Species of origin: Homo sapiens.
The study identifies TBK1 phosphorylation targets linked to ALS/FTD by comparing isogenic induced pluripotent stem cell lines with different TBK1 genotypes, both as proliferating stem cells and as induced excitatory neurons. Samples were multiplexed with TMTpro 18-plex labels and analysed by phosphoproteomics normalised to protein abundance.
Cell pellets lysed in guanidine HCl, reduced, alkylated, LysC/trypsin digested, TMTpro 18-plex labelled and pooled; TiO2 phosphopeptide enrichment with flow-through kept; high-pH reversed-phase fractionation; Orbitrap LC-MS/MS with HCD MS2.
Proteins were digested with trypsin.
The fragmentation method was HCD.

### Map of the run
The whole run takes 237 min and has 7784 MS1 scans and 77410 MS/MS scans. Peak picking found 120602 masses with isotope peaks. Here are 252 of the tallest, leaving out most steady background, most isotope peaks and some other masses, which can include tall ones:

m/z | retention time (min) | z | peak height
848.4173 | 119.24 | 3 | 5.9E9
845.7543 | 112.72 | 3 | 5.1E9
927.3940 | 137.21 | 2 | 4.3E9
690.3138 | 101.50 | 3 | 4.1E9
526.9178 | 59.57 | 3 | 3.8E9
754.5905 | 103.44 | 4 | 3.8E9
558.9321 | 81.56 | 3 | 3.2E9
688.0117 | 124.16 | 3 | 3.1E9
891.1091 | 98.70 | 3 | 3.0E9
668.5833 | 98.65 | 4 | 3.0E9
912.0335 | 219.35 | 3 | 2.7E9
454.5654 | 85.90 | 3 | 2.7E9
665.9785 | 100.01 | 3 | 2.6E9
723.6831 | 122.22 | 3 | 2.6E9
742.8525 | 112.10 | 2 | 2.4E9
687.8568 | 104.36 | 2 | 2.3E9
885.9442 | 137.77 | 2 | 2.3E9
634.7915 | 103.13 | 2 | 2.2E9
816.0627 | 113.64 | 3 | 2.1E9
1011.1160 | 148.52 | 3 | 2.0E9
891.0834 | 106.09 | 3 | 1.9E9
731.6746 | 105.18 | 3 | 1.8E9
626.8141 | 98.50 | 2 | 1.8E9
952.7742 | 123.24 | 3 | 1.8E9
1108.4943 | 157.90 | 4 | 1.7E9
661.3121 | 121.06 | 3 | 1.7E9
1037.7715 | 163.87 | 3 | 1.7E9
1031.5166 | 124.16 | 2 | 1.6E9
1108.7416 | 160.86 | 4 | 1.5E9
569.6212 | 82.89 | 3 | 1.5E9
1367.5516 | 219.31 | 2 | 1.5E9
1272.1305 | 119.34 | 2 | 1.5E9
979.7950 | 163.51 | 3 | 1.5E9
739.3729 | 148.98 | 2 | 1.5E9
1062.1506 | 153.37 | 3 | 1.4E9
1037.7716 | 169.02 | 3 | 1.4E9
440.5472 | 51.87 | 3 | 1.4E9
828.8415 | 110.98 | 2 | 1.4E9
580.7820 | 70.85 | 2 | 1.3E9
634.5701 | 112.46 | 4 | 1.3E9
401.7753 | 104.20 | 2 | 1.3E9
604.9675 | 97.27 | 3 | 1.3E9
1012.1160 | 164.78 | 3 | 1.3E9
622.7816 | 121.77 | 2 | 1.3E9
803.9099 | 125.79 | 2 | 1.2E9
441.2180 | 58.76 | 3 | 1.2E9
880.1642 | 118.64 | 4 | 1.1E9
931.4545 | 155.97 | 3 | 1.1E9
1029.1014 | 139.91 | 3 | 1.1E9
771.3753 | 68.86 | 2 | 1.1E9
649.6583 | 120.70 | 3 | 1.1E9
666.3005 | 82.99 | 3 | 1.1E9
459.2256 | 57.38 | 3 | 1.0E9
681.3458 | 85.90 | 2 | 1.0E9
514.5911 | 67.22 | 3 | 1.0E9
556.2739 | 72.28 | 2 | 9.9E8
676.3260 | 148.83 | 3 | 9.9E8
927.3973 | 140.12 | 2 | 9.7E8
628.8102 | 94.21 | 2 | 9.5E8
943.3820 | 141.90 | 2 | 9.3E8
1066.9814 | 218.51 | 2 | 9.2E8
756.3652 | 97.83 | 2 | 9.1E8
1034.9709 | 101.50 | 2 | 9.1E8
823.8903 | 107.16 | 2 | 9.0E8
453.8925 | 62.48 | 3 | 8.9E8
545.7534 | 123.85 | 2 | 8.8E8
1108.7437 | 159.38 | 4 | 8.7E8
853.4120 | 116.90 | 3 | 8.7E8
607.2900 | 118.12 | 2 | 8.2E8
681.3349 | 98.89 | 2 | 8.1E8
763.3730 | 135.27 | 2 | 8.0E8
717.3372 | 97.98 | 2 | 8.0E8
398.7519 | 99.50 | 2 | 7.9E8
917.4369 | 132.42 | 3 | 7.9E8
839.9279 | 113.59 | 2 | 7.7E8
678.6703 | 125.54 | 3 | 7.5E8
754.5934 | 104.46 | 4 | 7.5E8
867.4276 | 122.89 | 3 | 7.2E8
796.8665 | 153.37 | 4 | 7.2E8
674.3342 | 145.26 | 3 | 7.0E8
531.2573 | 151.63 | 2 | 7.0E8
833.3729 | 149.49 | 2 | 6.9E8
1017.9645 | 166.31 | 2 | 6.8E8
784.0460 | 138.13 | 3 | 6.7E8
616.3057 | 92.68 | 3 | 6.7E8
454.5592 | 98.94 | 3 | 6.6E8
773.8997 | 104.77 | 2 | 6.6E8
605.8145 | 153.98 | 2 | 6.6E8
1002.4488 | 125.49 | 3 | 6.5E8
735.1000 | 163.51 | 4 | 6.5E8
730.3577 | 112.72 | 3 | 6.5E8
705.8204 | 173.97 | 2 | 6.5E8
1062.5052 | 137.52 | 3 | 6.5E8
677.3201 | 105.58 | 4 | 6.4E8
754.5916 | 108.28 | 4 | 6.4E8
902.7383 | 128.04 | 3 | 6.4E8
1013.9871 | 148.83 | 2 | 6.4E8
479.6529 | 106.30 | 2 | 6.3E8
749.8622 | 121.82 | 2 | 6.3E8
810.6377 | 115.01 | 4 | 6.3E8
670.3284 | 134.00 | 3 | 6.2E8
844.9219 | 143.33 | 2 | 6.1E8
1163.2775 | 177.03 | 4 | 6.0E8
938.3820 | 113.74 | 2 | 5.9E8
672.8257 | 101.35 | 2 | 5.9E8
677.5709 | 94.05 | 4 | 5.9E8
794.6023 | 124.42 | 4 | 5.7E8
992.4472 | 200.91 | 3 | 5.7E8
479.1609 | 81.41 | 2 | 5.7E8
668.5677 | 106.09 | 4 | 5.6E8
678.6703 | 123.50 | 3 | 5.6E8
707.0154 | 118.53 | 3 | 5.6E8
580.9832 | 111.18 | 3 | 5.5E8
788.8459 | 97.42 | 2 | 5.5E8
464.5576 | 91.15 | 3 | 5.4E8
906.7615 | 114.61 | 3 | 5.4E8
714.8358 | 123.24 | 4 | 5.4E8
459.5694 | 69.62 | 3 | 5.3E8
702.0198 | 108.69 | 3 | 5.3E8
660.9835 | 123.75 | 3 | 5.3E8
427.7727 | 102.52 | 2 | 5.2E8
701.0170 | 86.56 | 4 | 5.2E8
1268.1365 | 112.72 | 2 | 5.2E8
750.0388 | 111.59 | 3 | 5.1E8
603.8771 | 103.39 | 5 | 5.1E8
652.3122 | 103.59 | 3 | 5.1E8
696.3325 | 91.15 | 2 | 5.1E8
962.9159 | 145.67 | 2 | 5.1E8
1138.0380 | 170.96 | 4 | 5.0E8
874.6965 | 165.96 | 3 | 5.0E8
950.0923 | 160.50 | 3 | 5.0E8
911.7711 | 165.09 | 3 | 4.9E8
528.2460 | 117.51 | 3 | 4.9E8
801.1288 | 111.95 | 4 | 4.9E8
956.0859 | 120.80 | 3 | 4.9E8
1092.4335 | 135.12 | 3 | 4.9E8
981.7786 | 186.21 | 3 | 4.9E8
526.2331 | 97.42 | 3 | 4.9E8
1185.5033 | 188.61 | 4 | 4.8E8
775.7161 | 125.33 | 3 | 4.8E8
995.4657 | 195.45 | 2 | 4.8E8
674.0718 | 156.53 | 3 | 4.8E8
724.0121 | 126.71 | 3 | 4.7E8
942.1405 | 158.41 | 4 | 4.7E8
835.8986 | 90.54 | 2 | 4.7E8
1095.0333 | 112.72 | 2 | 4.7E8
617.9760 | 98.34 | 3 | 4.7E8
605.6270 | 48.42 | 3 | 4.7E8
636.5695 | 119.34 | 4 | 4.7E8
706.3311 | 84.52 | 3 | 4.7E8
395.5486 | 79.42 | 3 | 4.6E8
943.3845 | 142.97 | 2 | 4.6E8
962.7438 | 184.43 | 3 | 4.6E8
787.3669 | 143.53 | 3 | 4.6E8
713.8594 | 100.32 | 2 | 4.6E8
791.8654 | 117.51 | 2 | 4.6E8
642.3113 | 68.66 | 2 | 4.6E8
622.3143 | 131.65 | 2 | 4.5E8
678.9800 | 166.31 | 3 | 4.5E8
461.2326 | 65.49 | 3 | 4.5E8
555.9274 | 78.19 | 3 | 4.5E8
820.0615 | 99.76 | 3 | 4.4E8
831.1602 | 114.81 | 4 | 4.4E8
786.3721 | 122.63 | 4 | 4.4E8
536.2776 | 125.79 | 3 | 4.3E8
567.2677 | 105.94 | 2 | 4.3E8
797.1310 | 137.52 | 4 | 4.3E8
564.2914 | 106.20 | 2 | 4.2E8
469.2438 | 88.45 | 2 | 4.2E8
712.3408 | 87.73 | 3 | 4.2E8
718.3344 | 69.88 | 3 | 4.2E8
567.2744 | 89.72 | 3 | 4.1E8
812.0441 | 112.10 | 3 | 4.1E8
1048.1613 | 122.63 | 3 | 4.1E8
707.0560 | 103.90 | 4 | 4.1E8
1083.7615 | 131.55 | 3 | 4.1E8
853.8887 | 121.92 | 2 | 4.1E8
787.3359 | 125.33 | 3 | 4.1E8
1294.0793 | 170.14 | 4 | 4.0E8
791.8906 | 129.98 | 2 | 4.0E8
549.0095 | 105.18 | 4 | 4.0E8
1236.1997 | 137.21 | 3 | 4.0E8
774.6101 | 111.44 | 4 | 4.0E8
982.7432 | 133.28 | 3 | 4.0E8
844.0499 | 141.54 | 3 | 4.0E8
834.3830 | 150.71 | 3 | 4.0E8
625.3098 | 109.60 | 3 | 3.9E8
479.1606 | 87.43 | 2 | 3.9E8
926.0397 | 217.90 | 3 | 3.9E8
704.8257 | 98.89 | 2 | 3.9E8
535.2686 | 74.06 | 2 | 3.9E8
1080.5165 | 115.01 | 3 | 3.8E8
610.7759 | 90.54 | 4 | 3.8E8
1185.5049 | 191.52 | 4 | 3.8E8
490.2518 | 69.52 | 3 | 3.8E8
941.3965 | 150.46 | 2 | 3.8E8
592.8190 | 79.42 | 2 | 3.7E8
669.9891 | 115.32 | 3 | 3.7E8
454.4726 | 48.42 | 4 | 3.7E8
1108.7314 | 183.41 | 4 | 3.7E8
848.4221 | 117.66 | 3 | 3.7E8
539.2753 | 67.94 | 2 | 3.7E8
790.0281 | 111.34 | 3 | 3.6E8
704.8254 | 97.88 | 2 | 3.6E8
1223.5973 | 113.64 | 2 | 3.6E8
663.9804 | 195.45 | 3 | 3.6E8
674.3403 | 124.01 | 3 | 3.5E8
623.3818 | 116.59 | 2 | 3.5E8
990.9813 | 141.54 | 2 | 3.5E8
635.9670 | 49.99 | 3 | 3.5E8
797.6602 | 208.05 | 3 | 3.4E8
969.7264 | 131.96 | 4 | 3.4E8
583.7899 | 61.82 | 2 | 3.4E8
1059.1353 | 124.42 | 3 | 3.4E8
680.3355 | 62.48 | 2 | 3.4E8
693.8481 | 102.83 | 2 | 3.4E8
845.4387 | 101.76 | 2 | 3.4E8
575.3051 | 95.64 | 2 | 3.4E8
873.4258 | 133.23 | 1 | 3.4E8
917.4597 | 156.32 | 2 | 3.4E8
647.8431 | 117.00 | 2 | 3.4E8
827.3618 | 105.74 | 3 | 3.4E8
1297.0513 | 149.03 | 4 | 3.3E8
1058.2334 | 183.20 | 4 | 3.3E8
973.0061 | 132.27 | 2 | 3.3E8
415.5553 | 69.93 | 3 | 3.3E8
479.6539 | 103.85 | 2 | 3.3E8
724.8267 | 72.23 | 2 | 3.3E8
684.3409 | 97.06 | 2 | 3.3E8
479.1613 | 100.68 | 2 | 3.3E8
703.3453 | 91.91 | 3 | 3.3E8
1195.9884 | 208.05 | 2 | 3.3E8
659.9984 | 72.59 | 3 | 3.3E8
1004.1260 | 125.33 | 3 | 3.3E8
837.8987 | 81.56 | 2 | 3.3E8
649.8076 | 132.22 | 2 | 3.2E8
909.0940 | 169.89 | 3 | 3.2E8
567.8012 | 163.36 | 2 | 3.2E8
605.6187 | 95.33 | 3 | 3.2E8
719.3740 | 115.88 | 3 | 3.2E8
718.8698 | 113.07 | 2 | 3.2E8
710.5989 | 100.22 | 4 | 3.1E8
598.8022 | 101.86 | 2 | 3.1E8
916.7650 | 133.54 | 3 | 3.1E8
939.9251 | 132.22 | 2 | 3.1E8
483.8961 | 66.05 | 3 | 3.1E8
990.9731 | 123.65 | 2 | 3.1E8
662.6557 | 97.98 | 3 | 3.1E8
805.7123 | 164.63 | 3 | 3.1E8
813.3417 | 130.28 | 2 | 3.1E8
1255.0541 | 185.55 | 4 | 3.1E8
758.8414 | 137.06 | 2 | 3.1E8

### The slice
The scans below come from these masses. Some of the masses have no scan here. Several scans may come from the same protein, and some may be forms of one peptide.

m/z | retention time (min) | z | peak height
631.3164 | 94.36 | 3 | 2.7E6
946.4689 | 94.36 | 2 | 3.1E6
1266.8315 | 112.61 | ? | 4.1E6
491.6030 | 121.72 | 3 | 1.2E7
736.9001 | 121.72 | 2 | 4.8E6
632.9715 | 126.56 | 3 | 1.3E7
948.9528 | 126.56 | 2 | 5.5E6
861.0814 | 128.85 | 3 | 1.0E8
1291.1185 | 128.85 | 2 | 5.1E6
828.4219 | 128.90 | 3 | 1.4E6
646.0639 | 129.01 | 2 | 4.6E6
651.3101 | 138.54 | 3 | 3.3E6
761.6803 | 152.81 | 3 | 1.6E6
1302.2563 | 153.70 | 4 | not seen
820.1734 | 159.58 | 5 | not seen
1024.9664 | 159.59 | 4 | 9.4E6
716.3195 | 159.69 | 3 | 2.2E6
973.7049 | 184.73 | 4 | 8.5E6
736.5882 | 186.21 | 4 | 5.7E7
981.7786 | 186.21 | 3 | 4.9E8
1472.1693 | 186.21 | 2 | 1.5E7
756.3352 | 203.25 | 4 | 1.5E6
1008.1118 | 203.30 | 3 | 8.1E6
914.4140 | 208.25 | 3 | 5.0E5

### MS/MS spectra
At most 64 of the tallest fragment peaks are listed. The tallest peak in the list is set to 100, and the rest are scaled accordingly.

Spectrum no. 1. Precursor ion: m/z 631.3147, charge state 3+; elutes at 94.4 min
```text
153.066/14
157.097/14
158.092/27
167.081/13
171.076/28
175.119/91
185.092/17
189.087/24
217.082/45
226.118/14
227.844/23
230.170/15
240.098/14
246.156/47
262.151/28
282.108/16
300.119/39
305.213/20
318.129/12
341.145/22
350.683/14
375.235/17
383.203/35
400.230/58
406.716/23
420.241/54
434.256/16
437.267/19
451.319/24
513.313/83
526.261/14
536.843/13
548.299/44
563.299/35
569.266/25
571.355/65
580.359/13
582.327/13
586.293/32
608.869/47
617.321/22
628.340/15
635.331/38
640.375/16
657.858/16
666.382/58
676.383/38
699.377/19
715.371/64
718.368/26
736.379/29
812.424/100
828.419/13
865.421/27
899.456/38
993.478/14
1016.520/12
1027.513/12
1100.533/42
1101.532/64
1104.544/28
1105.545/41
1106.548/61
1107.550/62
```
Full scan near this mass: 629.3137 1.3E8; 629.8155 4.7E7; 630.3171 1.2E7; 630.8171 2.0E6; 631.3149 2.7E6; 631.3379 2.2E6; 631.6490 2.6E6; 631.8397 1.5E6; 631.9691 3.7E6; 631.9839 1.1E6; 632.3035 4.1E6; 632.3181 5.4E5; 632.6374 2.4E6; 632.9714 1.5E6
Likeliest peptide: [TMTpro]-DQSTEQSPSDLPQR
Estimated confidence: near certain
Interpreted peaks:
812.424 y7+
175.119 y1+
513.313 y4+
715.371 y6+
400.230 y3+
420.241 b1+
548.299 b2+
300.119 internal-PSD
635.331 b3+
899.456 y8+
383.203 y3-NH3+
736.379 b4+
865.421 b5+
158.092 y1-NH3+
718.368 b4-H2O+
406.716 y7++
617.321 b3-H2O+
305.213 intact tag
282.108 internal-PSD-H2O
628.340 y5+
993.478 b6+
318.129 internal-STE
1027.513 y9+
Likely co-fragmented peptide: [TMTpro]-EEIPGGEAR, 2+, precursor 631.34. Ions: y2+ 246.156, b2+ 563.299, y6+ 586.293, b3+ 676.383, y7+ 699.377, y8+ 828.419, b7+ 1016.520

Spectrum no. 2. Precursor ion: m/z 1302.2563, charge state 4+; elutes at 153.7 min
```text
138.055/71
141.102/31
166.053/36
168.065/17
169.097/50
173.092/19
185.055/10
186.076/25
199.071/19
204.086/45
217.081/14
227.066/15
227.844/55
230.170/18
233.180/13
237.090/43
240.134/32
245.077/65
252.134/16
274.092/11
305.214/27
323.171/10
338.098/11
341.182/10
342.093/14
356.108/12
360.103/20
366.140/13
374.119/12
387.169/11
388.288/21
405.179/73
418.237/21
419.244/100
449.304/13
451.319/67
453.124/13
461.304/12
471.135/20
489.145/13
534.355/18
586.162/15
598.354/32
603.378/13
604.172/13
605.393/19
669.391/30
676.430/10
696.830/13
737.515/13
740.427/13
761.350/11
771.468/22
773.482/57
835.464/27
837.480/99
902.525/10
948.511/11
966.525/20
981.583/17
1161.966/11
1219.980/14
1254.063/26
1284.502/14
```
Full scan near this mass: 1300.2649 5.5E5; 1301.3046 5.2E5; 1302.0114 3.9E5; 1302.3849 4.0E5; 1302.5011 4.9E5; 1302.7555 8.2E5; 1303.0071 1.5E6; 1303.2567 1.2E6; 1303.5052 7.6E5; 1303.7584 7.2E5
Likeliest peptide: unidentified

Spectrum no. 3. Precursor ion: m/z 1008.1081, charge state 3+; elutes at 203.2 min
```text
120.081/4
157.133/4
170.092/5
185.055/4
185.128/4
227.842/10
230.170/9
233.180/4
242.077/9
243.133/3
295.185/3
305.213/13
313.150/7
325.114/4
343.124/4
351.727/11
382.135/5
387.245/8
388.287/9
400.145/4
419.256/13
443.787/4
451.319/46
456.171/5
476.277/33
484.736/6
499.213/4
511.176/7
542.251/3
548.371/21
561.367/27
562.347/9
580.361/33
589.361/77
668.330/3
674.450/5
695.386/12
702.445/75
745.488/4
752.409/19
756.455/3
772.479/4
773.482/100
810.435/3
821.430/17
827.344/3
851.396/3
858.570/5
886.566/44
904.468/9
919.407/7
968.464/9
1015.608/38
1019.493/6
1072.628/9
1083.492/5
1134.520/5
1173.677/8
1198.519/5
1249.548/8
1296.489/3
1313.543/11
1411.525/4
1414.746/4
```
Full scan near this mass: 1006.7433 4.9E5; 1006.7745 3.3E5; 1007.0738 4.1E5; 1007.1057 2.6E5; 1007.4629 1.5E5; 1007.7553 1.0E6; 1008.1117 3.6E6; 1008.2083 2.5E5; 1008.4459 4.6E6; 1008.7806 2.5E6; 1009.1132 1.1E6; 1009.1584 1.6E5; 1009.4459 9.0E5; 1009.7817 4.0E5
Likeliest peptide: [TMTpro]-NGILAIEGTGS[Phospho]DVDDDM[Oxidation]S[Phospho]GDEK[TMTpro]
Estimated confidence: very likely
Interpreted peaks:
773.482 b5+
589.361 b3+
702.445 b4+
451.319 y1+
886.566 b6+
1015.608 b7+
580.361 y2+
476.277 b2+
561.367 a3+
752.409 y4+
821.430 y5-H3PO4+
419.256 b1+
305.213 intact tag
695.386 y3+
1313.543 y9-H3PO4+
968.464 y6-H3PO4+
1072.628 b8+
562.347 y2-H2O+
1173.677 b9+
919.407 y5+
484.736 y6-H3PO4++
1083.492 y7-H3PO4+
1198.519 y8-H3PO4+
858.570 a6+
674.450 a4+
1411.525 y9+
1414.746 b12-H3PO4+
157.133 internal-LA-CO
745.488 a5+
185.128 internal-LA
756.455 b5-NH3+
1296.489 y8+
243.133 internal-IE
542.251 y7-H3PO4++

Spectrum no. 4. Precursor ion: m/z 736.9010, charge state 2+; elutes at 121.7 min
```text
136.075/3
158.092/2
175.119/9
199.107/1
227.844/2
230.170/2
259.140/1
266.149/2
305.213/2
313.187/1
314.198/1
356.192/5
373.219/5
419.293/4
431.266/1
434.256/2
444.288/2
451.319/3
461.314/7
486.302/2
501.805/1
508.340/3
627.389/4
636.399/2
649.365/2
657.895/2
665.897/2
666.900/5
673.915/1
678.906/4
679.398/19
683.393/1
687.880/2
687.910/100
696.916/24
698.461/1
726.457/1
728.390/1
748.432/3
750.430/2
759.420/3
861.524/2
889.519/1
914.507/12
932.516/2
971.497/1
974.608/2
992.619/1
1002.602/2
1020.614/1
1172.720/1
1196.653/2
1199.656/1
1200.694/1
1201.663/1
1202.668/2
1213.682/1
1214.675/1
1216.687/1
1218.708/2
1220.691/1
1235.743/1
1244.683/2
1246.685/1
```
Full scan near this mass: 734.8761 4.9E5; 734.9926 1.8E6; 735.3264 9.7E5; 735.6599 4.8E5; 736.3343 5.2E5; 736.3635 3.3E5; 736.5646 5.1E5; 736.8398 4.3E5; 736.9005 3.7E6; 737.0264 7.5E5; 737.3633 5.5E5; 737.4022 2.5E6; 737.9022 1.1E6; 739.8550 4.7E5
Likeliest peptide: [TMTpro]-RPS[Phospho]VYLPTR
Estimated confidence: near certain
Interpreted peaks:
687.910 parent-H3PO4++
914.507 y8-H3PO4+
175.119 y1+
461.314 b1+
373.219 y3+
356.192 y3-NH3+
627.389 b3-H3PO4+
136.075 imm Y
748.432 y6+
305.213 intact tag
649.365 y5+
486.302 y4+
1002.602 b6-H3PO4+
158.092 y1-NH3+
199.107 internal-PT
501.805 b6-H3PO4++
1200.694 b8-H3PO4+
728.390 parent-NH3++
726.457 b4-H3PO4+
259.140 y2-NH3+
889.519 b5-H3PO4+

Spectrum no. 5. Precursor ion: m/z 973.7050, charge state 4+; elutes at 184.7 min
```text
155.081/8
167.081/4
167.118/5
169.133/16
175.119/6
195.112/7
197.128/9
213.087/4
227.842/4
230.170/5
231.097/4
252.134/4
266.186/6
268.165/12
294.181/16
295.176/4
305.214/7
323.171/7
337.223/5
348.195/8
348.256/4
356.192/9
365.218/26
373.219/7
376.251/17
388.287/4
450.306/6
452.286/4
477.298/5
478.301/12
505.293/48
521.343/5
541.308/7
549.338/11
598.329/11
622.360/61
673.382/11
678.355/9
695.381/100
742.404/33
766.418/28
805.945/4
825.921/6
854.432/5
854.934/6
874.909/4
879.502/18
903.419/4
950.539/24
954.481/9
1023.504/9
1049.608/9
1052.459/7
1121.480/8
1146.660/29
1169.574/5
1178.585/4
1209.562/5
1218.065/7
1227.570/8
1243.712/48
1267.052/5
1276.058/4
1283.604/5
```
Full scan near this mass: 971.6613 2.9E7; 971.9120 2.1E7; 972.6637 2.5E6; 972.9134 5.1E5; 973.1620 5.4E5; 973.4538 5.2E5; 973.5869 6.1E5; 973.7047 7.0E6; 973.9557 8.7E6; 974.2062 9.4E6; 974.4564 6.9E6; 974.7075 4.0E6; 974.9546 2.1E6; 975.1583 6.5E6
Likeliest peptide: [TMTpro]-AEPAS[Phospho]PDS[Phospho]PK[TMTpro]GSS[Phospho]ETETEPPVALAPGPAPTR
Estimated confidence: long shot
Runners-up: [TMTpro]-AEPAS[Phospho]PDS[Phospho]PK[TMTpro]GS[Phospho]SETETEPPVALAPGPAPTR, long shot; [TMTpro]-AEPAS[Phospho]PDS[Phospho]PK[TMTpro]GSSET[Phospho]ETEPPVALAPGPAPTR, long shot; [TMTpro]-AEPAS[Phospho]PDS[Phospho]PK[TMTpro]GSSETET[Phospho]EPPVALAPGPAPTR, long shot
Same sequence; the site is what is uncertain.
Interpreted peaks, assuming the first:
695.381 y7+
622.360 y13++
505.293 b2+
1243.712 y13+
742.404 b5-H3PO4+
1146.660 y12+
766.418 y8+
365.218 internal-PPVA
950.539 y10+
879.502 y9+
376.251 b1+
294.181 internal-PPV
169.133 internal-PV-CO
268.165 internal-PVA
478.301 internal-PPVAL
549.338 internal-PPVALA
598.329 y6+
673.382 b4+
197.128 internal-PV
356.192 y3-NH3+
1049.608 y11+
678.355 y7-NH3+
1023.504 y21-H3PO4++
954.481 b7-H3PO4+
155.081 internal-PG
1121.480 b8-H3PO4+
348.195 y7++
541.308 y5+
305.214 intact tag
373.219 y3+
323.171 internal-APGP
1052.459 b7+
195.112 internal-PP
175.119 y1+
854.934 b11-H3PO4++ isotope
825.921 b10-H3PO4++
854.432 b11-H3PO4++
477.298 a2+
167.118 internal-PP-CO
231.097 internal-ET
213.087 internal-PD
348.256 a1+
874.909 b10++
1276.058 b18-H3PO4++
903.419 b11++
252.134 internal-PGP
452.286 internal-PVALA

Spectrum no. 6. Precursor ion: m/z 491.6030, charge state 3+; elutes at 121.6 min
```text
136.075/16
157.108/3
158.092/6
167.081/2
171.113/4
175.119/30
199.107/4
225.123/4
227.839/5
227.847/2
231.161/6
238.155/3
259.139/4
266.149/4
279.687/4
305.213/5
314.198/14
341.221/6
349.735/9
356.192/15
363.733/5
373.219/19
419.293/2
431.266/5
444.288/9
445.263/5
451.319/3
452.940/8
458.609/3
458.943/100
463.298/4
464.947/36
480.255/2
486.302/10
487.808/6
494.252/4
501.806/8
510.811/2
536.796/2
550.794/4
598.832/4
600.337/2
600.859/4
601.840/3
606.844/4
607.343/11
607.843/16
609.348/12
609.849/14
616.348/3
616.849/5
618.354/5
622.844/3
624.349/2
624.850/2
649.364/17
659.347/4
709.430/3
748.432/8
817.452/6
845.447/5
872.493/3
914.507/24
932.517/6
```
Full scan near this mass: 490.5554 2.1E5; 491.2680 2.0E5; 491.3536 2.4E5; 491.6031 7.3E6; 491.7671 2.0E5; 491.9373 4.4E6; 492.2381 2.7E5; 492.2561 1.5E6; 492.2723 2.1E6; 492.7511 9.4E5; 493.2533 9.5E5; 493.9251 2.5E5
The same neutral mass as scan 4, in a different charge state and at about the same time. The peaks in common include that scan's y1+, y3+, y4+, y5+ and y6+.
Likeliest peptide: [TMTpro]-RPS[Phospho]VYLPTR
Estimated confidence: near certain
Interpreted peaks:
458.943 parent-H3PO4+++
175.119 y1+
914.507 y8-H3PO4+
373.219 y3+
649.364 y5+
136.075 imm Y
356.192 y3-NH3+
314.198 b3-H3PO4++
486.302 y4+
748.432 y6+
501.806 b6-H3PO4++
817.452 y7-H3PO4+
158.092 y1-NH3+
231.161 b1++
445.263 b5-H3PO4++
363.733 b4-H3PO4++
305.213 intact tag
259.139 y2-NH3+
171.113 internal-PT-CO
550.794 b6++
600.859 b8-H3PO4++
279.687 b2++
199.107 internal-PT
494.252 b5++
157.108 y1-H2O+

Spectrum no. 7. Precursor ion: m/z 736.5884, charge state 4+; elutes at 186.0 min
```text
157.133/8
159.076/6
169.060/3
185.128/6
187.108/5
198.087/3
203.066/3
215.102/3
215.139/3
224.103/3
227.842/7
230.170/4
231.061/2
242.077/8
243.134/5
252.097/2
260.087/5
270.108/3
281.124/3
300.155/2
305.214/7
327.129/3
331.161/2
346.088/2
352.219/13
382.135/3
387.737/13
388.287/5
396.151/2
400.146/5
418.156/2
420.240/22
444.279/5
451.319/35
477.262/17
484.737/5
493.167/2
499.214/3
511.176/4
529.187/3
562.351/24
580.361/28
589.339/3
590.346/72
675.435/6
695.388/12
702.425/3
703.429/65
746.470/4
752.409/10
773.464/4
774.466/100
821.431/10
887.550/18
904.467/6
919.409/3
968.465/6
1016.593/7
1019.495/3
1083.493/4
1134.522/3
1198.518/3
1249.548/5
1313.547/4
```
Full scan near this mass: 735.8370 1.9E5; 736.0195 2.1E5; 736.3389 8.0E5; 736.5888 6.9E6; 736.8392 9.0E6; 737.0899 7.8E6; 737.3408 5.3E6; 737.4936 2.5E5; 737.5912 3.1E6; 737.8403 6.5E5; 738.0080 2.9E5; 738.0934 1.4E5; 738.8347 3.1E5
Compared with scan 3, the neutral mass is about 78.98 Da lighter. The peaks in common include scan 3's y1+, y2+, y3+, y4+ and y5+.
Likeliest peptide: [TMTpro]-N[Deamidated]GILAIEGTGSDVDDDM[Oxidation]S[Phospho]GDEK[TMTpro]
Estimated confidence: very likely
Interpreted peaks:
774.466 b5+
590.346 b3+
703.429 b4+
451.319 y1+
580.361 y2+
562.351 a3+
420.240 b1+
887.550 b6+
477.262 b2+
695.388 y3+
821.431 y5-H3PO4+
752.409 y4+
242.077 internal-GSD-H2O
157.133 internal-LA-CO
305.214 intact tag
1016.593 b7+
159.076 internal-GT
675.435 a4+
968.465 y6-H3PO4+
185.128 internal-LA
187.108 internal-DV-CO
243.134 internal-IE
484.737 y6-H3PO4++
260.087 internal-GSD
1313.547 y9-H3PO4+
746.470 a5+
1083.493 y7-H3PO4+
215.139 internal-IE-CO
1198.518 y8-H3PO4+
203.066 internal-SD
919.409 y5+
215.102 internal-DV
346.088 internal-DDD
231.061 internal-DD
300.155 internal-IEG

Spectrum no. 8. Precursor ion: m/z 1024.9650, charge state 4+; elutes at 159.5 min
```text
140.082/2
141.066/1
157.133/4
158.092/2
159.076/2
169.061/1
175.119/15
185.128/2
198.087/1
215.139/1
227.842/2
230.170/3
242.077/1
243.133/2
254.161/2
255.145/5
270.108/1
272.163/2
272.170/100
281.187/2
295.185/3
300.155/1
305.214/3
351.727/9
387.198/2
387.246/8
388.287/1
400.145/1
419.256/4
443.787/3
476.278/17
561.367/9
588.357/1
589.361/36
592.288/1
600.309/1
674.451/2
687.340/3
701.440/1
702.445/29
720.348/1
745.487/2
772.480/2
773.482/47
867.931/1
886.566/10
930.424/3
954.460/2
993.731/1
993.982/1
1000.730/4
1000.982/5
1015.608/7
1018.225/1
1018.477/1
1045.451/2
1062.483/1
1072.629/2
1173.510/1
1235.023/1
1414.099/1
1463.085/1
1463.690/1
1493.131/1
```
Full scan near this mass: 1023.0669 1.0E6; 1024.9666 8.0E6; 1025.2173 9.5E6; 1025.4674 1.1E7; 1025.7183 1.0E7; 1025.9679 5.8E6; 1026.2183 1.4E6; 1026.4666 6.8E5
Likeliest peptide: [TMTpro]-NGILAIEGTGS[Phospho]DVDDDM[Oxidation]SGDEK[TMTpro]QDNESNVDPR
Estimated confidence: toss-up
Runners-up: [TMTpro]-NGILAIEGTGSDVDDDM[Oxidation]S[Phospho]GDEK[TMTpro]QDNESNVDPR, long shot; [TMTpro]-NGILAIEGT[Phospho]GSDVDDDM[Oxidation]SGDEK[TMTpro]QDNESNVDPR, long shot
Same sequence; the site is what is uncertain.
Interpreted peaks, assuming the first:
272.170 y2+
773.482 b5+
589.361 b3+
702.445 b4+
476.278 b2+
175.119 y1+
886.566 b6+
561.367 a3+
1015.608 b7+
255.145 y2-NH3+
419.256 b1+
157.133 internal-LA-CO
930.424 y8+
687.340 y6+
305.214 intact tag
185.128 internal-LA
243.133 internal-IE
254.161 y2-H2O+
158.092 y1-NH3+
1072.629 b8+
387.198 y3+
159.076 internal-GT
1045.451 y9+
745.487 a5+
674.451 a4+
1173.510 y10+
1235.023 y19-NH3++
867.931 y12++
1062.483 y16-NH3++
215.139 internal-IE-CO
300.155 internal-IEG
600.309 y5+
141.066 internal-GT-H2O

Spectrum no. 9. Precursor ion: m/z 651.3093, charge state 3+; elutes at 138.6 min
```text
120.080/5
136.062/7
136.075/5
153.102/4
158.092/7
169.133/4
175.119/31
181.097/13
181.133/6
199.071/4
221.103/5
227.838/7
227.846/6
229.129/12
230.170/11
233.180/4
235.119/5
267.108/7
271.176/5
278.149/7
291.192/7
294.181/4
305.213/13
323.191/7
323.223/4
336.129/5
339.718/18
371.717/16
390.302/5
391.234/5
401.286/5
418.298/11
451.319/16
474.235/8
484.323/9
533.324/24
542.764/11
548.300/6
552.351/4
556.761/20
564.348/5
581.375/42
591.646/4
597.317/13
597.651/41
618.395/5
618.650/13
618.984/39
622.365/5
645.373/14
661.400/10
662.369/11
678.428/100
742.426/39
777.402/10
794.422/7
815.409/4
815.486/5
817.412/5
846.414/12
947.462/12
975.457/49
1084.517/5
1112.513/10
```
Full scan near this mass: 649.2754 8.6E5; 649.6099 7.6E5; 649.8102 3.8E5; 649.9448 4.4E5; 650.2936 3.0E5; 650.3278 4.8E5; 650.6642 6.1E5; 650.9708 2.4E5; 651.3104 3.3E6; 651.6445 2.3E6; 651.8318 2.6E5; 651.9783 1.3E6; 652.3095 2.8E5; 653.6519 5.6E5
Likeliest peptide: [TMTpro]-LDEDS[Phospho]EHPPM[Oxidation]ILR
Estimated confidence: near certain
Interpreted peaks:
678.428 y6-CH4SO+
975.457 b6-H3PO4+
581.375 y5-CH4SO+
742.426 y6+
175.119 y1+
533.324 b2+
556.761 b7-H3PO4++
339.718 y6-CH4SO++
371.717 y6++
645.373 y5+
305.213 intact tag
618.650 parent-H3PO4+++
846.414 b5-H3PO4+
418.298 b1+
662.369 b3+
1112.513 b7-H3PO4+
484.323 y4-CH4SO+
291.192 y5-CH4SO++
158.092 y1-NH3+
323.191 y5++
815.486 y7-CH4SO+
271.176 y2-NH3+
401.286 y3+
390.302 a1+

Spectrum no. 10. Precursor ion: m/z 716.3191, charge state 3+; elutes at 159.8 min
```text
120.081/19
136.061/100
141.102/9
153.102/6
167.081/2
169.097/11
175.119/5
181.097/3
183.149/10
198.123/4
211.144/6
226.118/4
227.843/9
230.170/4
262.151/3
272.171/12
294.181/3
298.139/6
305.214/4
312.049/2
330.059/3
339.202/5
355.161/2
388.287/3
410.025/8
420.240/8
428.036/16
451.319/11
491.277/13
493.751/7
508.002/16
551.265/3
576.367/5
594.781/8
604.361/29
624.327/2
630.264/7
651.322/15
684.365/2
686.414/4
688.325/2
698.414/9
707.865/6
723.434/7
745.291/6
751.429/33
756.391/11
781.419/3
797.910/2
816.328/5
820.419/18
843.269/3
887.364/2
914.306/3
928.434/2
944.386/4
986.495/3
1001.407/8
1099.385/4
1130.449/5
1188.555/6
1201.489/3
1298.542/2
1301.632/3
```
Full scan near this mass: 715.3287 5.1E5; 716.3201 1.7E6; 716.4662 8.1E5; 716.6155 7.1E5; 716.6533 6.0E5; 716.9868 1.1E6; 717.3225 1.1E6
Likeliest peptide: [TMTpro]-DALFPAEGGAADC[Carbamidomethyl]ES[Phospho]PR
Estimated confidence: near certain
Interpreted peaks:
751.429 b4+
604.361 b3+
120.081 imm F
491.277 b2+
272.171 y2+
1001.407 y10-H3PO4+
420.240 b1+
630.264 y5-H3PO4+
723.434 a4+
298.139 internal-PAE
745.291 y6-H3PO4+
1130.449 y11-H3PO4+
175.119 y1+
816.328 y7-H3PO4+
576.367 a3+
305.214 intact tag
1099.385 y10+
944.386 y9-H3PO4+
1201.489 y12-H3PO4+
914.306 y7+
843.269 y6+
1298.542 y13-H3PO4+
355.161 internal-PAEG
887.364 y8-H3PO4+

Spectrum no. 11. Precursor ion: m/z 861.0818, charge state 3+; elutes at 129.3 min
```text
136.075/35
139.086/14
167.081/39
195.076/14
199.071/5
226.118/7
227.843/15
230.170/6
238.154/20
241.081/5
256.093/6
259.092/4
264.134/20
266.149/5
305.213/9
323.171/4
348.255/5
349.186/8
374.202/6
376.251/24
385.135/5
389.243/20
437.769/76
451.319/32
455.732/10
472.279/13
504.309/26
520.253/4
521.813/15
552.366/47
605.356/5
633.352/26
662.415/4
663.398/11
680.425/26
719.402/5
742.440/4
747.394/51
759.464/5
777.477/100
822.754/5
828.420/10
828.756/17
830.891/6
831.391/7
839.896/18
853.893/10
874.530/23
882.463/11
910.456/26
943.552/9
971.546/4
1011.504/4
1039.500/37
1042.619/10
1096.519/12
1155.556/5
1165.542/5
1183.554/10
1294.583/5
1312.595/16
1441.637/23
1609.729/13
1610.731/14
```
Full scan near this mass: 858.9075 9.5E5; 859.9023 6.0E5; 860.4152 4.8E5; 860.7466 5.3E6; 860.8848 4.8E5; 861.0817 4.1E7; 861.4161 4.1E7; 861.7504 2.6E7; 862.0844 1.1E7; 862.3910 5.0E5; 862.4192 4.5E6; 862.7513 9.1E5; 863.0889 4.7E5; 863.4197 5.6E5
Likeliest peptide: [TMTpro]-AQENYEGSEEVS[Phospho]PPQTK[TMTpro]
Estimated confidence: near certain
Interpreted peaks:
777.477 y4+
437.769 y5++
747.394 b4+
552.366 y2+
1039.500 b6+
136.075 imm Y
451.319 y1+
910.456 b5+
680.425 y3+
504.309 b2+
633.352 b3+
376.251 b1+
874.530 y5+
1441.637 b10+
389.243 y4++
828.756 parent-H3PO4+++ isotope
1312.595 b9+
521.813 y7-H3PO4++
1610.731 b12-H3PO4+ isotope
1609.729 b12-H3PO4+
472.279 y6-H3PO4++
1096.519 b7+
663.398 y3-NH3+
882.463 a5+
828.420 parent-H3PO4+++
1183.554 b8+
1042.619 y7-H3PO4+
305.213 intact tag
943.552 y6-H3PO4+
226.118 internal-PQ
759.464 y4-H2O+
241.081 internal-EE-H2O
1294.583 b9-H2O+
1155.556 a8+
348.255 a1+
719.402 a4+
1165.542 b8-H2O+
605.356 a3+
259.092 internal-EE
1011.504 a6+
323.171 internal-PPQ
662.415 y3-H2O+

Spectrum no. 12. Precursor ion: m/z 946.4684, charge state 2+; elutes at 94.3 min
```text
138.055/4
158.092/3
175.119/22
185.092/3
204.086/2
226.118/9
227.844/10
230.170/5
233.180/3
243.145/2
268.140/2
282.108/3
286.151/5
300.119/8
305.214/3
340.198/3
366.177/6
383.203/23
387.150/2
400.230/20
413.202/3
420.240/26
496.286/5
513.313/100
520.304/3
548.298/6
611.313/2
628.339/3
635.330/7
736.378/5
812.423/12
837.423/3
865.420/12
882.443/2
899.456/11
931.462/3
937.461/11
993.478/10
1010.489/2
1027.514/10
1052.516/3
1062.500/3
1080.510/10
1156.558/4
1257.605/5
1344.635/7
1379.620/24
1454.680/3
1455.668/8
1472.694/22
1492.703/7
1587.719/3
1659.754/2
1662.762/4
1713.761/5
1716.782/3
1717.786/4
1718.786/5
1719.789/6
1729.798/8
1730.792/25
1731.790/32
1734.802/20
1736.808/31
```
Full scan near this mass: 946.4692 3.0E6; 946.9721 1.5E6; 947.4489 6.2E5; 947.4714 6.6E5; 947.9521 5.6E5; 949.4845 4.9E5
Same neutral mass as scan 1, in a different charge state and at about the same time. The peaks in common include that scan's b6+, y1+, y3+, y4+, y5+, y7+, y8+ and y9+.
Likeliest peptide: [TMTpro]-DQSTEQSPSDLPQR
Estimated confidence: near certain
Interpreted peaks:
513.313 y4+
420.240 b1+
1379.620 b10+
383.203 y3-NH3+
1472.694 y13+
175.119 y1+
400.230 y3+
812.423 y7+
865.420 b5+
899.456 y8+
937.461 parent-H2O++
993.478 b6+
1080.510 b7+
1027.514 y9+
226.118 internal-PQ
300.119 internal-PSD
1455.668 y13-NH3+
1492.703 b11+
635.330 b3+
1344.635 y12+
548.298 b2+
736.378 b4+
496.286 y4-NH3+
1257.605 y11+
286.151 y2-NH3+
1156.558 y10+
305.214 intact tag
282.108 internal-PSD-H2O
158.092 y1-NH3+
1052.516 a7+
1454.680 y13-H2O+
628.339 y5+
520.304 a2+
837.423 a5+
1062.500 b7-H2O+
413.202 internal-PSDL
185.092 internal-SP
611.313 y5-NH3+
387.150 internal-SPSD
1010.489 y9-NH3+

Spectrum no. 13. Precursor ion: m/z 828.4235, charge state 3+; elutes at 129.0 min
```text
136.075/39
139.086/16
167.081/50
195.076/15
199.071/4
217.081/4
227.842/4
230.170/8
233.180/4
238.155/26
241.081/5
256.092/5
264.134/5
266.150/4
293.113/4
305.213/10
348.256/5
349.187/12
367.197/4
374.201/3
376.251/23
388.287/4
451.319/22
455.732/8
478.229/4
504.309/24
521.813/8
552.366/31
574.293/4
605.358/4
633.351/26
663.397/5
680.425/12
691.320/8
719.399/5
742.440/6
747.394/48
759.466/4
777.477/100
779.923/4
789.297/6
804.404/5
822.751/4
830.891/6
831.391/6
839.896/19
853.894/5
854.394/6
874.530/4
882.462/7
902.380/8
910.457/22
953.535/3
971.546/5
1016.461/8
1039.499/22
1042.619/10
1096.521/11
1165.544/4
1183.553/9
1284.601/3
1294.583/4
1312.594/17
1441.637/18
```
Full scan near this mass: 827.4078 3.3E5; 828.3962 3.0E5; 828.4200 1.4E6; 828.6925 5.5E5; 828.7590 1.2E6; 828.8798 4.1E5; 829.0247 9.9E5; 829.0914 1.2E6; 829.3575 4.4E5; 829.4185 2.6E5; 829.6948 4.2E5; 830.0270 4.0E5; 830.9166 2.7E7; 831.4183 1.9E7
Against scan 11, the neutral mass is about 97.97 Da lighter. Recurring here: that scan's b8+, b9+, b10+, y1+, y2+, y3+, y4+ and y5+.
Likeliest peptide: [TMTpro]-AQENYEGSEEVS[Dehydrated]PPQTK[TMTpro]
Estimated confidence: very likely
Interpreted peaks:
777.477 y4+
167.081 internal-S[Dehydrated]P
747.394 b4+
136.075 imm Y
552.366 y2+
633.351 b3+
504.309 b2+
376.251 b1+
1039.499 b6+
451.319 y1+
910.457 b5+
1441.637 b10+
1312.594 b9+
139.086 internal-S[Dehydrated]P-CO
680.425 y3+
1096.521 b7+
305.213 intact tag
1042.619 y7+
1183.553 b8+
521.813 y7++
882.462 a5+
663.397 y3-NH3+
348.256 a1+
264.134 internal-S[Dehydrated]PP
719.399 a4+
759.466 y4-H2O+
199.071 internal-SE-H2O
605.358 a3+
1165.544 b8-H2O+
822.751 parent-NH3+++
293.113 internal-YE
217.081 internal-SE
266.150 internal-VS[Dehydrated]P
1294.583 b9-H2O+
874.530 y5+
1284.601 a9+

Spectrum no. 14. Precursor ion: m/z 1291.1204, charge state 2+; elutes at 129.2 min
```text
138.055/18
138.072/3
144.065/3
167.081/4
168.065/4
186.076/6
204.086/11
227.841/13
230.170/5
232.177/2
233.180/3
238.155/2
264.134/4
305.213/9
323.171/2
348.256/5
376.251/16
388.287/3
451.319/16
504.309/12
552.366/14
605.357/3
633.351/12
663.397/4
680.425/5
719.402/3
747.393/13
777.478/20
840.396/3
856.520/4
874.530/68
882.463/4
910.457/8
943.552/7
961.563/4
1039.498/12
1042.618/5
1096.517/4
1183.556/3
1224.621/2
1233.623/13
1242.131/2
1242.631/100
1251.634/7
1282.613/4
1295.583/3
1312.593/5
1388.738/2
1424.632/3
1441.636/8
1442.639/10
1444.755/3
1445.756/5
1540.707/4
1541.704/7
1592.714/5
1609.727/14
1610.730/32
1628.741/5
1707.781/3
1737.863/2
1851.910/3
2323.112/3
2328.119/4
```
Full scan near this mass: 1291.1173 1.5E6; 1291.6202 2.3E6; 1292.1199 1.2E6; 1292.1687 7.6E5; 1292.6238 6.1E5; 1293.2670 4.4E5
Same neutral mass as scan 11, at another charge and at about the same time. Recurring here: scan 11's b8+, b9+, b10+, y1+, y2+, y3+, y4+ and y5+.
Likeliest peptide: [TMTpro]-AQENYEGSEEVS[Phospho]PPQTK[TMTpro]
Estimated confidence: near certain
Interpreted peaks:
874.530 y5+
777.478 y4+
451.319 y1+
376.251 b1+
552.366 y2+
1609.727 b12-H3PO4+
747.393 b4+
633.351 b3+
504.309 b2+
1039.498 b6+
1442.639 b10+ isotope
305.213 intact tag
1441.636 b10+
910.457 b5+
1251.634 y8-H2O+
1541.704 b11+ isotope
943.552 y6-H3PO4+
1042.618 y7-H3PO4+
1312.593 b9+
680.425 y3+
1445.756 y11-H3PO4+ isotope
348.256 a1+
882.463 a5+
1282.613 parent-NH3++
1540.707 b11+
1096.517 b7+
663.397 y3-NH3+
856.520 y5-H2O+
719.402 a4+
1183.556 b8+
1444.755 y11-H3PO4+
605.357 a3+
1242.131 parent-H3PO4++
323.171 internal-PPQ

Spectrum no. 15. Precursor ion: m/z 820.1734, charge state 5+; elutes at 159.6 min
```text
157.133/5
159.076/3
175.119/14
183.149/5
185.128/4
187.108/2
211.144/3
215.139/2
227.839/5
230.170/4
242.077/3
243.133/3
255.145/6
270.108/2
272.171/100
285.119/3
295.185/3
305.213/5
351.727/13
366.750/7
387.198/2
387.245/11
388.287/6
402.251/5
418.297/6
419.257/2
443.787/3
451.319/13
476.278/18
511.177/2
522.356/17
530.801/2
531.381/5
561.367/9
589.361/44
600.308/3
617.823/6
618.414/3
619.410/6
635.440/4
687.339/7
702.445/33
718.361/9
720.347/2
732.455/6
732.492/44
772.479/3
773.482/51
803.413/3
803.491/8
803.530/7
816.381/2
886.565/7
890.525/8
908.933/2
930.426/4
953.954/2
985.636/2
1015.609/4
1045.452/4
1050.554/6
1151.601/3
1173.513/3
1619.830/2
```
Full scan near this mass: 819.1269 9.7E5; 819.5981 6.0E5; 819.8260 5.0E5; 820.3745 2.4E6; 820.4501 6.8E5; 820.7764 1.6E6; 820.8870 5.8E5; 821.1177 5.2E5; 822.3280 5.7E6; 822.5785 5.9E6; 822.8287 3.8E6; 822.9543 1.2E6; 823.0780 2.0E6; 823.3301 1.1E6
Likeliest peptide: [TMTpro]-NGILAIEGTGS[Phospho]DVDDDM[Oxidation]SGDEK[TMTpro]QDNESNVDPR
Estimated confidence: toss-up
Runners-up: [TMTpro]-NGILAIEGTGSDVDDDM[Oxidation]S[Phospho]GDEK[TMTpro]QDNESNVDPR, long shot; [TMTpro]-NGILAIEGT[Phospho]GSDVDDDM[Oxidation]SGDEK[TMTpro]QDNESNVDPR, long shot
Same sequence; the site is what is uncertain.
Interpreted peaks, assuming the first:
272.171 y2+
773.482 b5+
589.361 b3+
702.445 b4+
476.278 b2+
175.119 y1+
561.367 a3+
886.565 b6+
687.339 y6+
255.145 y2-NH3+
305.213 intact tag
157.133 internal-LA-CO
1015.609 b7+
1045.452 y9+
930.426 y8+
185.128 internal-LA
243.133 internal-IE
803.413 y11++
600.308 y5+
1173.513 y10+
159.076 internal-GT
387.198 y3+
419.257 b1+
953.954 y14++
816.381 y7+
215.139 internal-IE-CO

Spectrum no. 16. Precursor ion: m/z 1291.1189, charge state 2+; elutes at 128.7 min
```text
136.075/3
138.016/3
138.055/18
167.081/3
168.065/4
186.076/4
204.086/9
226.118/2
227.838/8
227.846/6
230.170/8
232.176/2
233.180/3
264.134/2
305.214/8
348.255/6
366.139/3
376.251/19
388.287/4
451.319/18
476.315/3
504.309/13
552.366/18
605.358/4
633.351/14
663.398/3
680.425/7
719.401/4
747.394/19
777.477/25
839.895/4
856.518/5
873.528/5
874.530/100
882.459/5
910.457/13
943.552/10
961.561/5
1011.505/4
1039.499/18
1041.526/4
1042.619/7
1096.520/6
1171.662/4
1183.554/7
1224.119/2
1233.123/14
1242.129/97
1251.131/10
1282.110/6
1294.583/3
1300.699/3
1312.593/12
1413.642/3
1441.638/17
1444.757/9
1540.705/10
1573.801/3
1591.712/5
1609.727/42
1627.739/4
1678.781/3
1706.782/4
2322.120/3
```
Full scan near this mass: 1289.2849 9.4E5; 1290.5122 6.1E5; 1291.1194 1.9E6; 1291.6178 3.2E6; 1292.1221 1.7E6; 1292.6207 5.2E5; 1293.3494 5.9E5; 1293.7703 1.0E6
Same neutral mass as scan 11, in a different charge state. Recurring here: that scan's b8+, b9+, b10+, y1+, y2+, y3+, y4+ and y5+.
Likeliest peptide: [TMTpro]-AQENYEGSEEVS[Phospho]PPQTK[TMTpro]
Estimated confidence: near certain
Interpreted peaks:
874.530 y5+
1242.129 parent-H3PO4++
1609.727 b12-H3PO4+
777.477 y4+
376.251 b1+
747.394 b4+
1039.499 b6+
552.366 y2+
451.319 y1+
1441.638 b10+
633.351 b3+
504.309 b2+
910.457 b5+
1312.593 b9+
1540.705 b11+
943.552 y6-H3PO4+
1444.757 y11-H3PO4+
305.214 intact tag
1042.619 y7-H3PO4+
1183.554 b8+
680.425 y3+
1096.520 b7+
1282.110 parent-H2O++
348.255 a1+
882.459 a5+
856.518 y5-H2O+
1041.526 y6+
1011.505 a6+
1171.662 y8-H3PO4+
1706.782 b13-H3PO4+
719.401 a4+
605.358 a3+
1413.642 a10+
663.398 y3-NH3+
1573.801 y12-H3PO4+
136.075 imm Y
476.315 a2+
1294.583 b9-H2O+
1300.699 y9-H3PO4+
226.118 internal-PQ

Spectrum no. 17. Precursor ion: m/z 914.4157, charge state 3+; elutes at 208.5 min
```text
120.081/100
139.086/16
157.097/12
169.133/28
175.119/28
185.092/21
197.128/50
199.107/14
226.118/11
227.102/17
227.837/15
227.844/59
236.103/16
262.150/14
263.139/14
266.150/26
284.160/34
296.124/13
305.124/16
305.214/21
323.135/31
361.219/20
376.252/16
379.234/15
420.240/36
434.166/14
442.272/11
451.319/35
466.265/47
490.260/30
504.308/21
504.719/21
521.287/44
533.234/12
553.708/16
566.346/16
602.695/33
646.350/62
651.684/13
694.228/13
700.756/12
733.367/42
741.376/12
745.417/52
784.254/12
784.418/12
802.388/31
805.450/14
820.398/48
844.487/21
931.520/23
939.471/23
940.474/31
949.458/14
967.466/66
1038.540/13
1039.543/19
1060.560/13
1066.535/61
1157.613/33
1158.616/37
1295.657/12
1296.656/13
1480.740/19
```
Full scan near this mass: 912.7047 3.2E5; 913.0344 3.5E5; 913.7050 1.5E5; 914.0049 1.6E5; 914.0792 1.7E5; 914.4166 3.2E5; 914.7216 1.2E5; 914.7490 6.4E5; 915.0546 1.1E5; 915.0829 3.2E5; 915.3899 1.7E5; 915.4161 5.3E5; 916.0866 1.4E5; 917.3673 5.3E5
Likeliest peptide: [TMTpro]-DTPDSFVPSS[Phospho]S[Phospho]PESVVGVEVSR
Estimated confidence: toss-up
Runners-up: [TMTpro]-DTPDSFVPS[Phospho]SS[Phospho]PESVVGVEVSR, toss-up; [TMTpro]-DTPDSFVPS[Phospho]S[Phospho]SPESVVGVEVSR, long shot
Same sequence; the site is what is uncertain.
Interpreted peaks, assuming the first:
120.081 imm F
967.466 b6+
646.350 y6+
1066.535 b7+
745.417 y7+
197.128 internal-VP
820.398 b5+
466.265 y9++
521.287 b2+
733.367 b4+
1158.616 y11+ isotope
420.240 b1+
284.160 internal-VPS
1157.613 y11+
802.388 b5-H2O+
490.260 y4+
169.133 internal-VP-CO
175.119 y1+
266.150 internal-VPS-H2O
931.520 y9+
939.471 a6+
185.092 internal-PS
844.487 y8+
305.214 intact tag
361.219 y3+
227.102 internal-PE
949.458 b6-H2O+
262.150 y2+
199.107 internal-TP
1038.540 a7+
1060.560 y10+
157.097 internal-VG

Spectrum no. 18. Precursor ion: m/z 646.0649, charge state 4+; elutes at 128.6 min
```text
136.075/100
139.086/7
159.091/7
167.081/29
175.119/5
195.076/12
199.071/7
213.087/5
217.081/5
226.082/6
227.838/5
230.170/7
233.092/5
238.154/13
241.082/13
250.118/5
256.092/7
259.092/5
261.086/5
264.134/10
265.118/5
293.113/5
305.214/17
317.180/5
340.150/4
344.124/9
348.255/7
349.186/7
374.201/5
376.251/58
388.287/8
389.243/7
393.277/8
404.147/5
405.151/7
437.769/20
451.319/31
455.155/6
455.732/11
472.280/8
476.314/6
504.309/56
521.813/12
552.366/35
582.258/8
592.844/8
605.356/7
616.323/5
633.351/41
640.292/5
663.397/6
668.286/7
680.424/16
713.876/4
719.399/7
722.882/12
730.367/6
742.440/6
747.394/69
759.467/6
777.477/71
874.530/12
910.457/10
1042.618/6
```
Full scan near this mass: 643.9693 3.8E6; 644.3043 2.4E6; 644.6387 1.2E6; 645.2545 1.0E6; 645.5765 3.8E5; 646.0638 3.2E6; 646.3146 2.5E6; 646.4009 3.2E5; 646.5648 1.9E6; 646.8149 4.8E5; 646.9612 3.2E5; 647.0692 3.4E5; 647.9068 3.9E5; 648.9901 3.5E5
Same neutral mass as scan 14, at another charge. The peaks in common include that scan's b3+, b4+, b5+, y1+, y2+, y3+, y4+ and y5+.
Likeliest peptide: [TMTpro]-AQENYEGSEEVS[Phospho]PPQTK[TMTpro]
Estimated confidence: near certain
Interpreted peaks:
136.075 imm Y
777.477 y4+
747.394 b4+
376.251 b1+
504.309 b2+
633.351 b3+
552.366 y2+
451.319 y1+
437.769 y5++
305.214 intact tag
680.424 y3+
241.082 internal-EE-H2O
722.882 y11-H3PO4++
874.530 y5+
521.813 y7-H3PO4++
910.457 b5+
472.280 y6-H3PO4++
348.255 a1+
199.071 internal-SE-H2O
605.356 a3+
719.399 a4+
389.243 y4++
730.367 b4-NH3+
759.467 y4-H2O+
663.397 y3-NH3+
476.314 a2+
1042.618 y7-H3PO4+
293.113 internal-YE
259.092 internal-EE
616.323 b3-NH3+
217.081 internal-SE
265.118 internal-YE-CO

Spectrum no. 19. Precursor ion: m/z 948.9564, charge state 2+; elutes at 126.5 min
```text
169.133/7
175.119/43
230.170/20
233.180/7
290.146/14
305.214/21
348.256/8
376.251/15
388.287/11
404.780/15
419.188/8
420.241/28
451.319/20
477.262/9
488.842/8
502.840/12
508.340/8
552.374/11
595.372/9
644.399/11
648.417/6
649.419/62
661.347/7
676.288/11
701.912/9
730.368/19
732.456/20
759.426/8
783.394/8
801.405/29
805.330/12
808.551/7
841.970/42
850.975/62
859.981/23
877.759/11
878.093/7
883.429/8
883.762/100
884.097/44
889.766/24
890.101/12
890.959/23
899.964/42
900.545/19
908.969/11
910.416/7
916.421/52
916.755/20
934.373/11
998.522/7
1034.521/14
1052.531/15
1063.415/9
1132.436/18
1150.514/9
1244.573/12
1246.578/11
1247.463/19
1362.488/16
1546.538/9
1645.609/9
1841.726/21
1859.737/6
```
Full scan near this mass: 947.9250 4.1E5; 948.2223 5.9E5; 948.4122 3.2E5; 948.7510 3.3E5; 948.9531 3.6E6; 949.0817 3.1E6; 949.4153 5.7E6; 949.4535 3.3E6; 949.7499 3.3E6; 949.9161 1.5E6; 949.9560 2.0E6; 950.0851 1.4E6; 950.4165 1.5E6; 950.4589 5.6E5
Likeliest peptide: [TMTpro]-DGPSS[Phospho]APAT[Phospho]PTK[TMTpro]
Estimated confidence: very likely
Interpreted peaks:
649.419 y3+
899.964 parent-H3PO4++
801.405 b6-H3PO4+
420.241 b1+
305.214 intact tag
451.319 y1+
732.456 y4-H3PO4+
900.545 y6-H3PO4+
730.368 b5-H3PO4+
1052.531 y7-NH3+
477.262 b2+
1150.514 b9-H3PO4+
998.522 y6+
661.347 b4+

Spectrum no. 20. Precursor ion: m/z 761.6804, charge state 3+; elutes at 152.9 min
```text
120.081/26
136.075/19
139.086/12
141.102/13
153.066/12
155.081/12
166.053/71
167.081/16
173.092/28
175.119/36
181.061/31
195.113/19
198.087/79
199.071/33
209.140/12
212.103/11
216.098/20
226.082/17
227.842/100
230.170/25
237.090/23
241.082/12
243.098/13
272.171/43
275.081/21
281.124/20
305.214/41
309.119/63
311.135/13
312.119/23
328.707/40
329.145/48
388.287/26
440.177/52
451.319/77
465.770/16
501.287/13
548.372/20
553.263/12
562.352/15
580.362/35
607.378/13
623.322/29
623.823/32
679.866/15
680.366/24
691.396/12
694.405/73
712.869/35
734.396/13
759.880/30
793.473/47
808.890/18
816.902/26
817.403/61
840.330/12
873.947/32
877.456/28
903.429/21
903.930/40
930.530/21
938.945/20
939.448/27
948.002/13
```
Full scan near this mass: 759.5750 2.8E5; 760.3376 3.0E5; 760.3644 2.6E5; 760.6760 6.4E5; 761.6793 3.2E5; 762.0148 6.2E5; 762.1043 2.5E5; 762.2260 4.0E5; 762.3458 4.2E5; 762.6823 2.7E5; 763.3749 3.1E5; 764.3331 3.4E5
Likeliest peptide: [Acetyl]-AES[Phospho]QLNC[Carbamidomethyl]LDEAHVNEK[TMTpro]
Estimated confidence: near certain
Interpreted peaks:
451.319 y1+
694.405 y3+
440.177 b4-H3PO4+
793.473 y4+
305.214 intact tag
580.362 y2+
623.823 y8++ isotope
759.880 y10++
623.322 y8++
816.902 y11++
680.366 y9++ isotope
312.119 b3-H3PO4+
930.530 y5+
465.770 y5++
679.866 y9++
562.352 y2-H2O+
243.098 b2+
501.287 y6++
553.263 b5-H3PO4+

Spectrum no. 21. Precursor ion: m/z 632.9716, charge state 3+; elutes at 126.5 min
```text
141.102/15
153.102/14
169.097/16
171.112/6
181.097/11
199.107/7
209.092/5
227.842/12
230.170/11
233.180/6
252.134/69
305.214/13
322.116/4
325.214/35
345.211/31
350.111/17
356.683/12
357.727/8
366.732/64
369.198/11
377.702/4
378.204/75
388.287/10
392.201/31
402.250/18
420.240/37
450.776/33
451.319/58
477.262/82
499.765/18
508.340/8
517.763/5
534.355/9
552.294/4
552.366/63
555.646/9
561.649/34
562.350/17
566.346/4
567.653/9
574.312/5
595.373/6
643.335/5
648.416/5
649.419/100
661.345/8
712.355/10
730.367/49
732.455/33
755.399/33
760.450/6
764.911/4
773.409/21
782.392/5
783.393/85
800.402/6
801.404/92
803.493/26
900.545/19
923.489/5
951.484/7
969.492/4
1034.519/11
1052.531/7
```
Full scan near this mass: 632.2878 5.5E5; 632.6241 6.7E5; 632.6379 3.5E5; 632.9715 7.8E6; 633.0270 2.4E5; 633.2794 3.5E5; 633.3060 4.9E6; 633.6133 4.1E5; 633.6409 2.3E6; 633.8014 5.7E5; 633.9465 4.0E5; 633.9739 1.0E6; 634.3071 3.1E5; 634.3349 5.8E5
Same neutral mass as scan 19, at another charge and at about the same time. The peaks in common include that scan's b1+, b2+, b4+, y1+ and y3+.
Likeliest peptide: [TMTpro]-DGPSS[Phospho]APAT[Phospho]PTK[TMTpro]
Estimated confidence: very likely
Runners-up: [TMTpro]-DGPS[Phospho]SAPAT[Phospho]PTK[TMTpro], long shot
Same sequence; the site is what is uncertain.
Interpreted peaks, assuming the first:
649.419 y3+
801.404 b6-H3PO4+
477.262 b2+
366.732 y4-H3PO4++
552.366 y2+
451.319 y1+
730.367 b5-H3PO4+
420.240 b1+
325.214 y3++
732.455 y4-H3PO4+
450.776 y6-H3PO4++
803.493 y5-H3PO4+
900.545 y6-H3PO4+
402.250 y5-H3PO4++
499.765 y6++
350.111 internal-PAT[Phospho]
169.097 internal-AP
141.102 internal-AP-CO
305.214 intact tag
181.097 internal-PT-H2O
534.355 y2-H2O+
661.345 b4+
1052.531 y7-NH3+
199.107 internal-PT
171.112 internal-PT-CO
574.312 b3+
643.335 b4-H2O+
969.492 b8-H3PO4+

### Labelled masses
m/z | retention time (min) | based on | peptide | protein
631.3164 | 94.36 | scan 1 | [TMTpro]-DQSTEQSPSDLPQR | VCPIP1
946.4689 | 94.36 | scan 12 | [TMTpro]-DQSTEQSPSDLPQR | VCPIP1
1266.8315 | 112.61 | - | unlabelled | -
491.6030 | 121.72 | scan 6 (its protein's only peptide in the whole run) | [TMTpro]-RPS[Phospho]VYLPTR | DDA1 (rests on one peptide)
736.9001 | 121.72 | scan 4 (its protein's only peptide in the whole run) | [TMTpro]-RPS[Phospho]VYLPTR | DDA1 (rests on one peptide)
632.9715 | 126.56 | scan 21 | [TMTpro]-DGPSS[Phospho]APAT[Phospho]PTK[TMTpro] (site uncertain) | VCPIP1
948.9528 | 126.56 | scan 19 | [TMTpro]-DGPSS[Phospho]APAT[Phospho]PTK[TMTpro] | VCPIP1
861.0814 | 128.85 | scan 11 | [TMTpro]-AQENYEGSEEVS[Phospho]PPQTK[TMTpro] | USP9X
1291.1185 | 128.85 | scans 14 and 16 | [TMTpro]-AQENYEGSEEVS[Phospho]PPQTK[TMTpro] | USP9X
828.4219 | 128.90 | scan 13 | [TMTpro]-AQENYEGSEEVS[Dehydrated]PPQTK[TMTpro] | USP9X
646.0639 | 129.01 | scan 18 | [TMTpro]-AQENYEGSEEVS[Phospho]PPQTK[TMTpro] | USP9X
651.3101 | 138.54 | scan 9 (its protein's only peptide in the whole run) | [TMTpro]-LDEDS[Phospho]EHPPM[Oxidation]ILR | WIPI2 (rests on one peptide)
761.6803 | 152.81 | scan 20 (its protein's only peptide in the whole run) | [Acetyl]-AES[Phospho]QLNC[Carbamidomethyl]LDEAHVNEK[TMTpro] | FAM83F (rests on one peptide)
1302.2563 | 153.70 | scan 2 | unlabelled | -
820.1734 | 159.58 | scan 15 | [TMTpro]-NGILAIEGTGS[Phospho]DVDDDM[Oxidation]SGDEK[TMTpro]QDNESNVDPR (site uncertain) | USP9X
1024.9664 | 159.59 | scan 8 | [TMTpro]-NGILAIEGTGS[Phospho]DVDDDM[Oxidation]SGDEK[TMTpro]QDNESNVDPR (site uncertain) | USP9X
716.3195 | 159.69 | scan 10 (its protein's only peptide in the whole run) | [TMTpro]-DALFPAEGGAADC[Carbamidomethyl]ES[Phospho]PR | WHAMM (rests on one peptide)
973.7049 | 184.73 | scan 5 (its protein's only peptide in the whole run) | [TMTpro]-AEPAS[Phospho]PDS[Phospho]PK[TMTpro]GSS[Phospho]ETETEPPVALAPGPAPTR (site uncertain) | ESRRA (rests on one peptide)
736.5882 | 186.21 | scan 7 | [TMTpro]-N[Deamidated]GILAIEGTGSDVDDDM[Oxidation]S[Phospho]GDEK[TMTpro] | USP9X
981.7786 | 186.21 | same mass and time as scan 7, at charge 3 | [TMTpro]-N[Deamidated]GILAIEGTGSDVDDDM[Oxidation]S[Phospho]GDEK[TMTpro] | USP9X
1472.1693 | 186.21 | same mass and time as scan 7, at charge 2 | [TMTpro]-N[Deamidated]GILAIEGTGSDVDDDM[Oxidation]S[Phospho]GDEK[TMTpro] | USP9X
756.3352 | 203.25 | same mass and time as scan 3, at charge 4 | [TMTpro]-NGILAIEGTGS[Phospho]DVDDDM[Oxidation]S[Phospho]GDEK[TMTpro] | USP9X
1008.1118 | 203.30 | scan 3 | [TMTpro]-NGILAIEGTGS[Phospho]DVDDDM[Oxidation]S[Phospho]GDEK[TMTpro] | USP9X
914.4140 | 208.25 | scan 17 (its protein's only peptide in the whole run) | [TMTpro]-DTPDSFVPSS[Phospho]S[Phospho]PESVVGVEVSR (site uncertain) | KMT2C (rests on one peptide)

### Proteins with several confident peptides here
- Scans 1, 12, 19 and 21: 2 peptides of Deubiquitinating protein VCPIP1 (VCPIP1, Q96JH7). These scans cover residues 753-764 and 1126-1139 of its 1222 residues.
- Scans 3, 7, 8, 11, 13, 14, 15, 16 and 18: 3 peptides of Ubiquitin carboxyl-terminal hydrolase 9X (USP9X, Q93008). These scans cover residues 1583-1614 and 2536-2552 of its 2554 residues.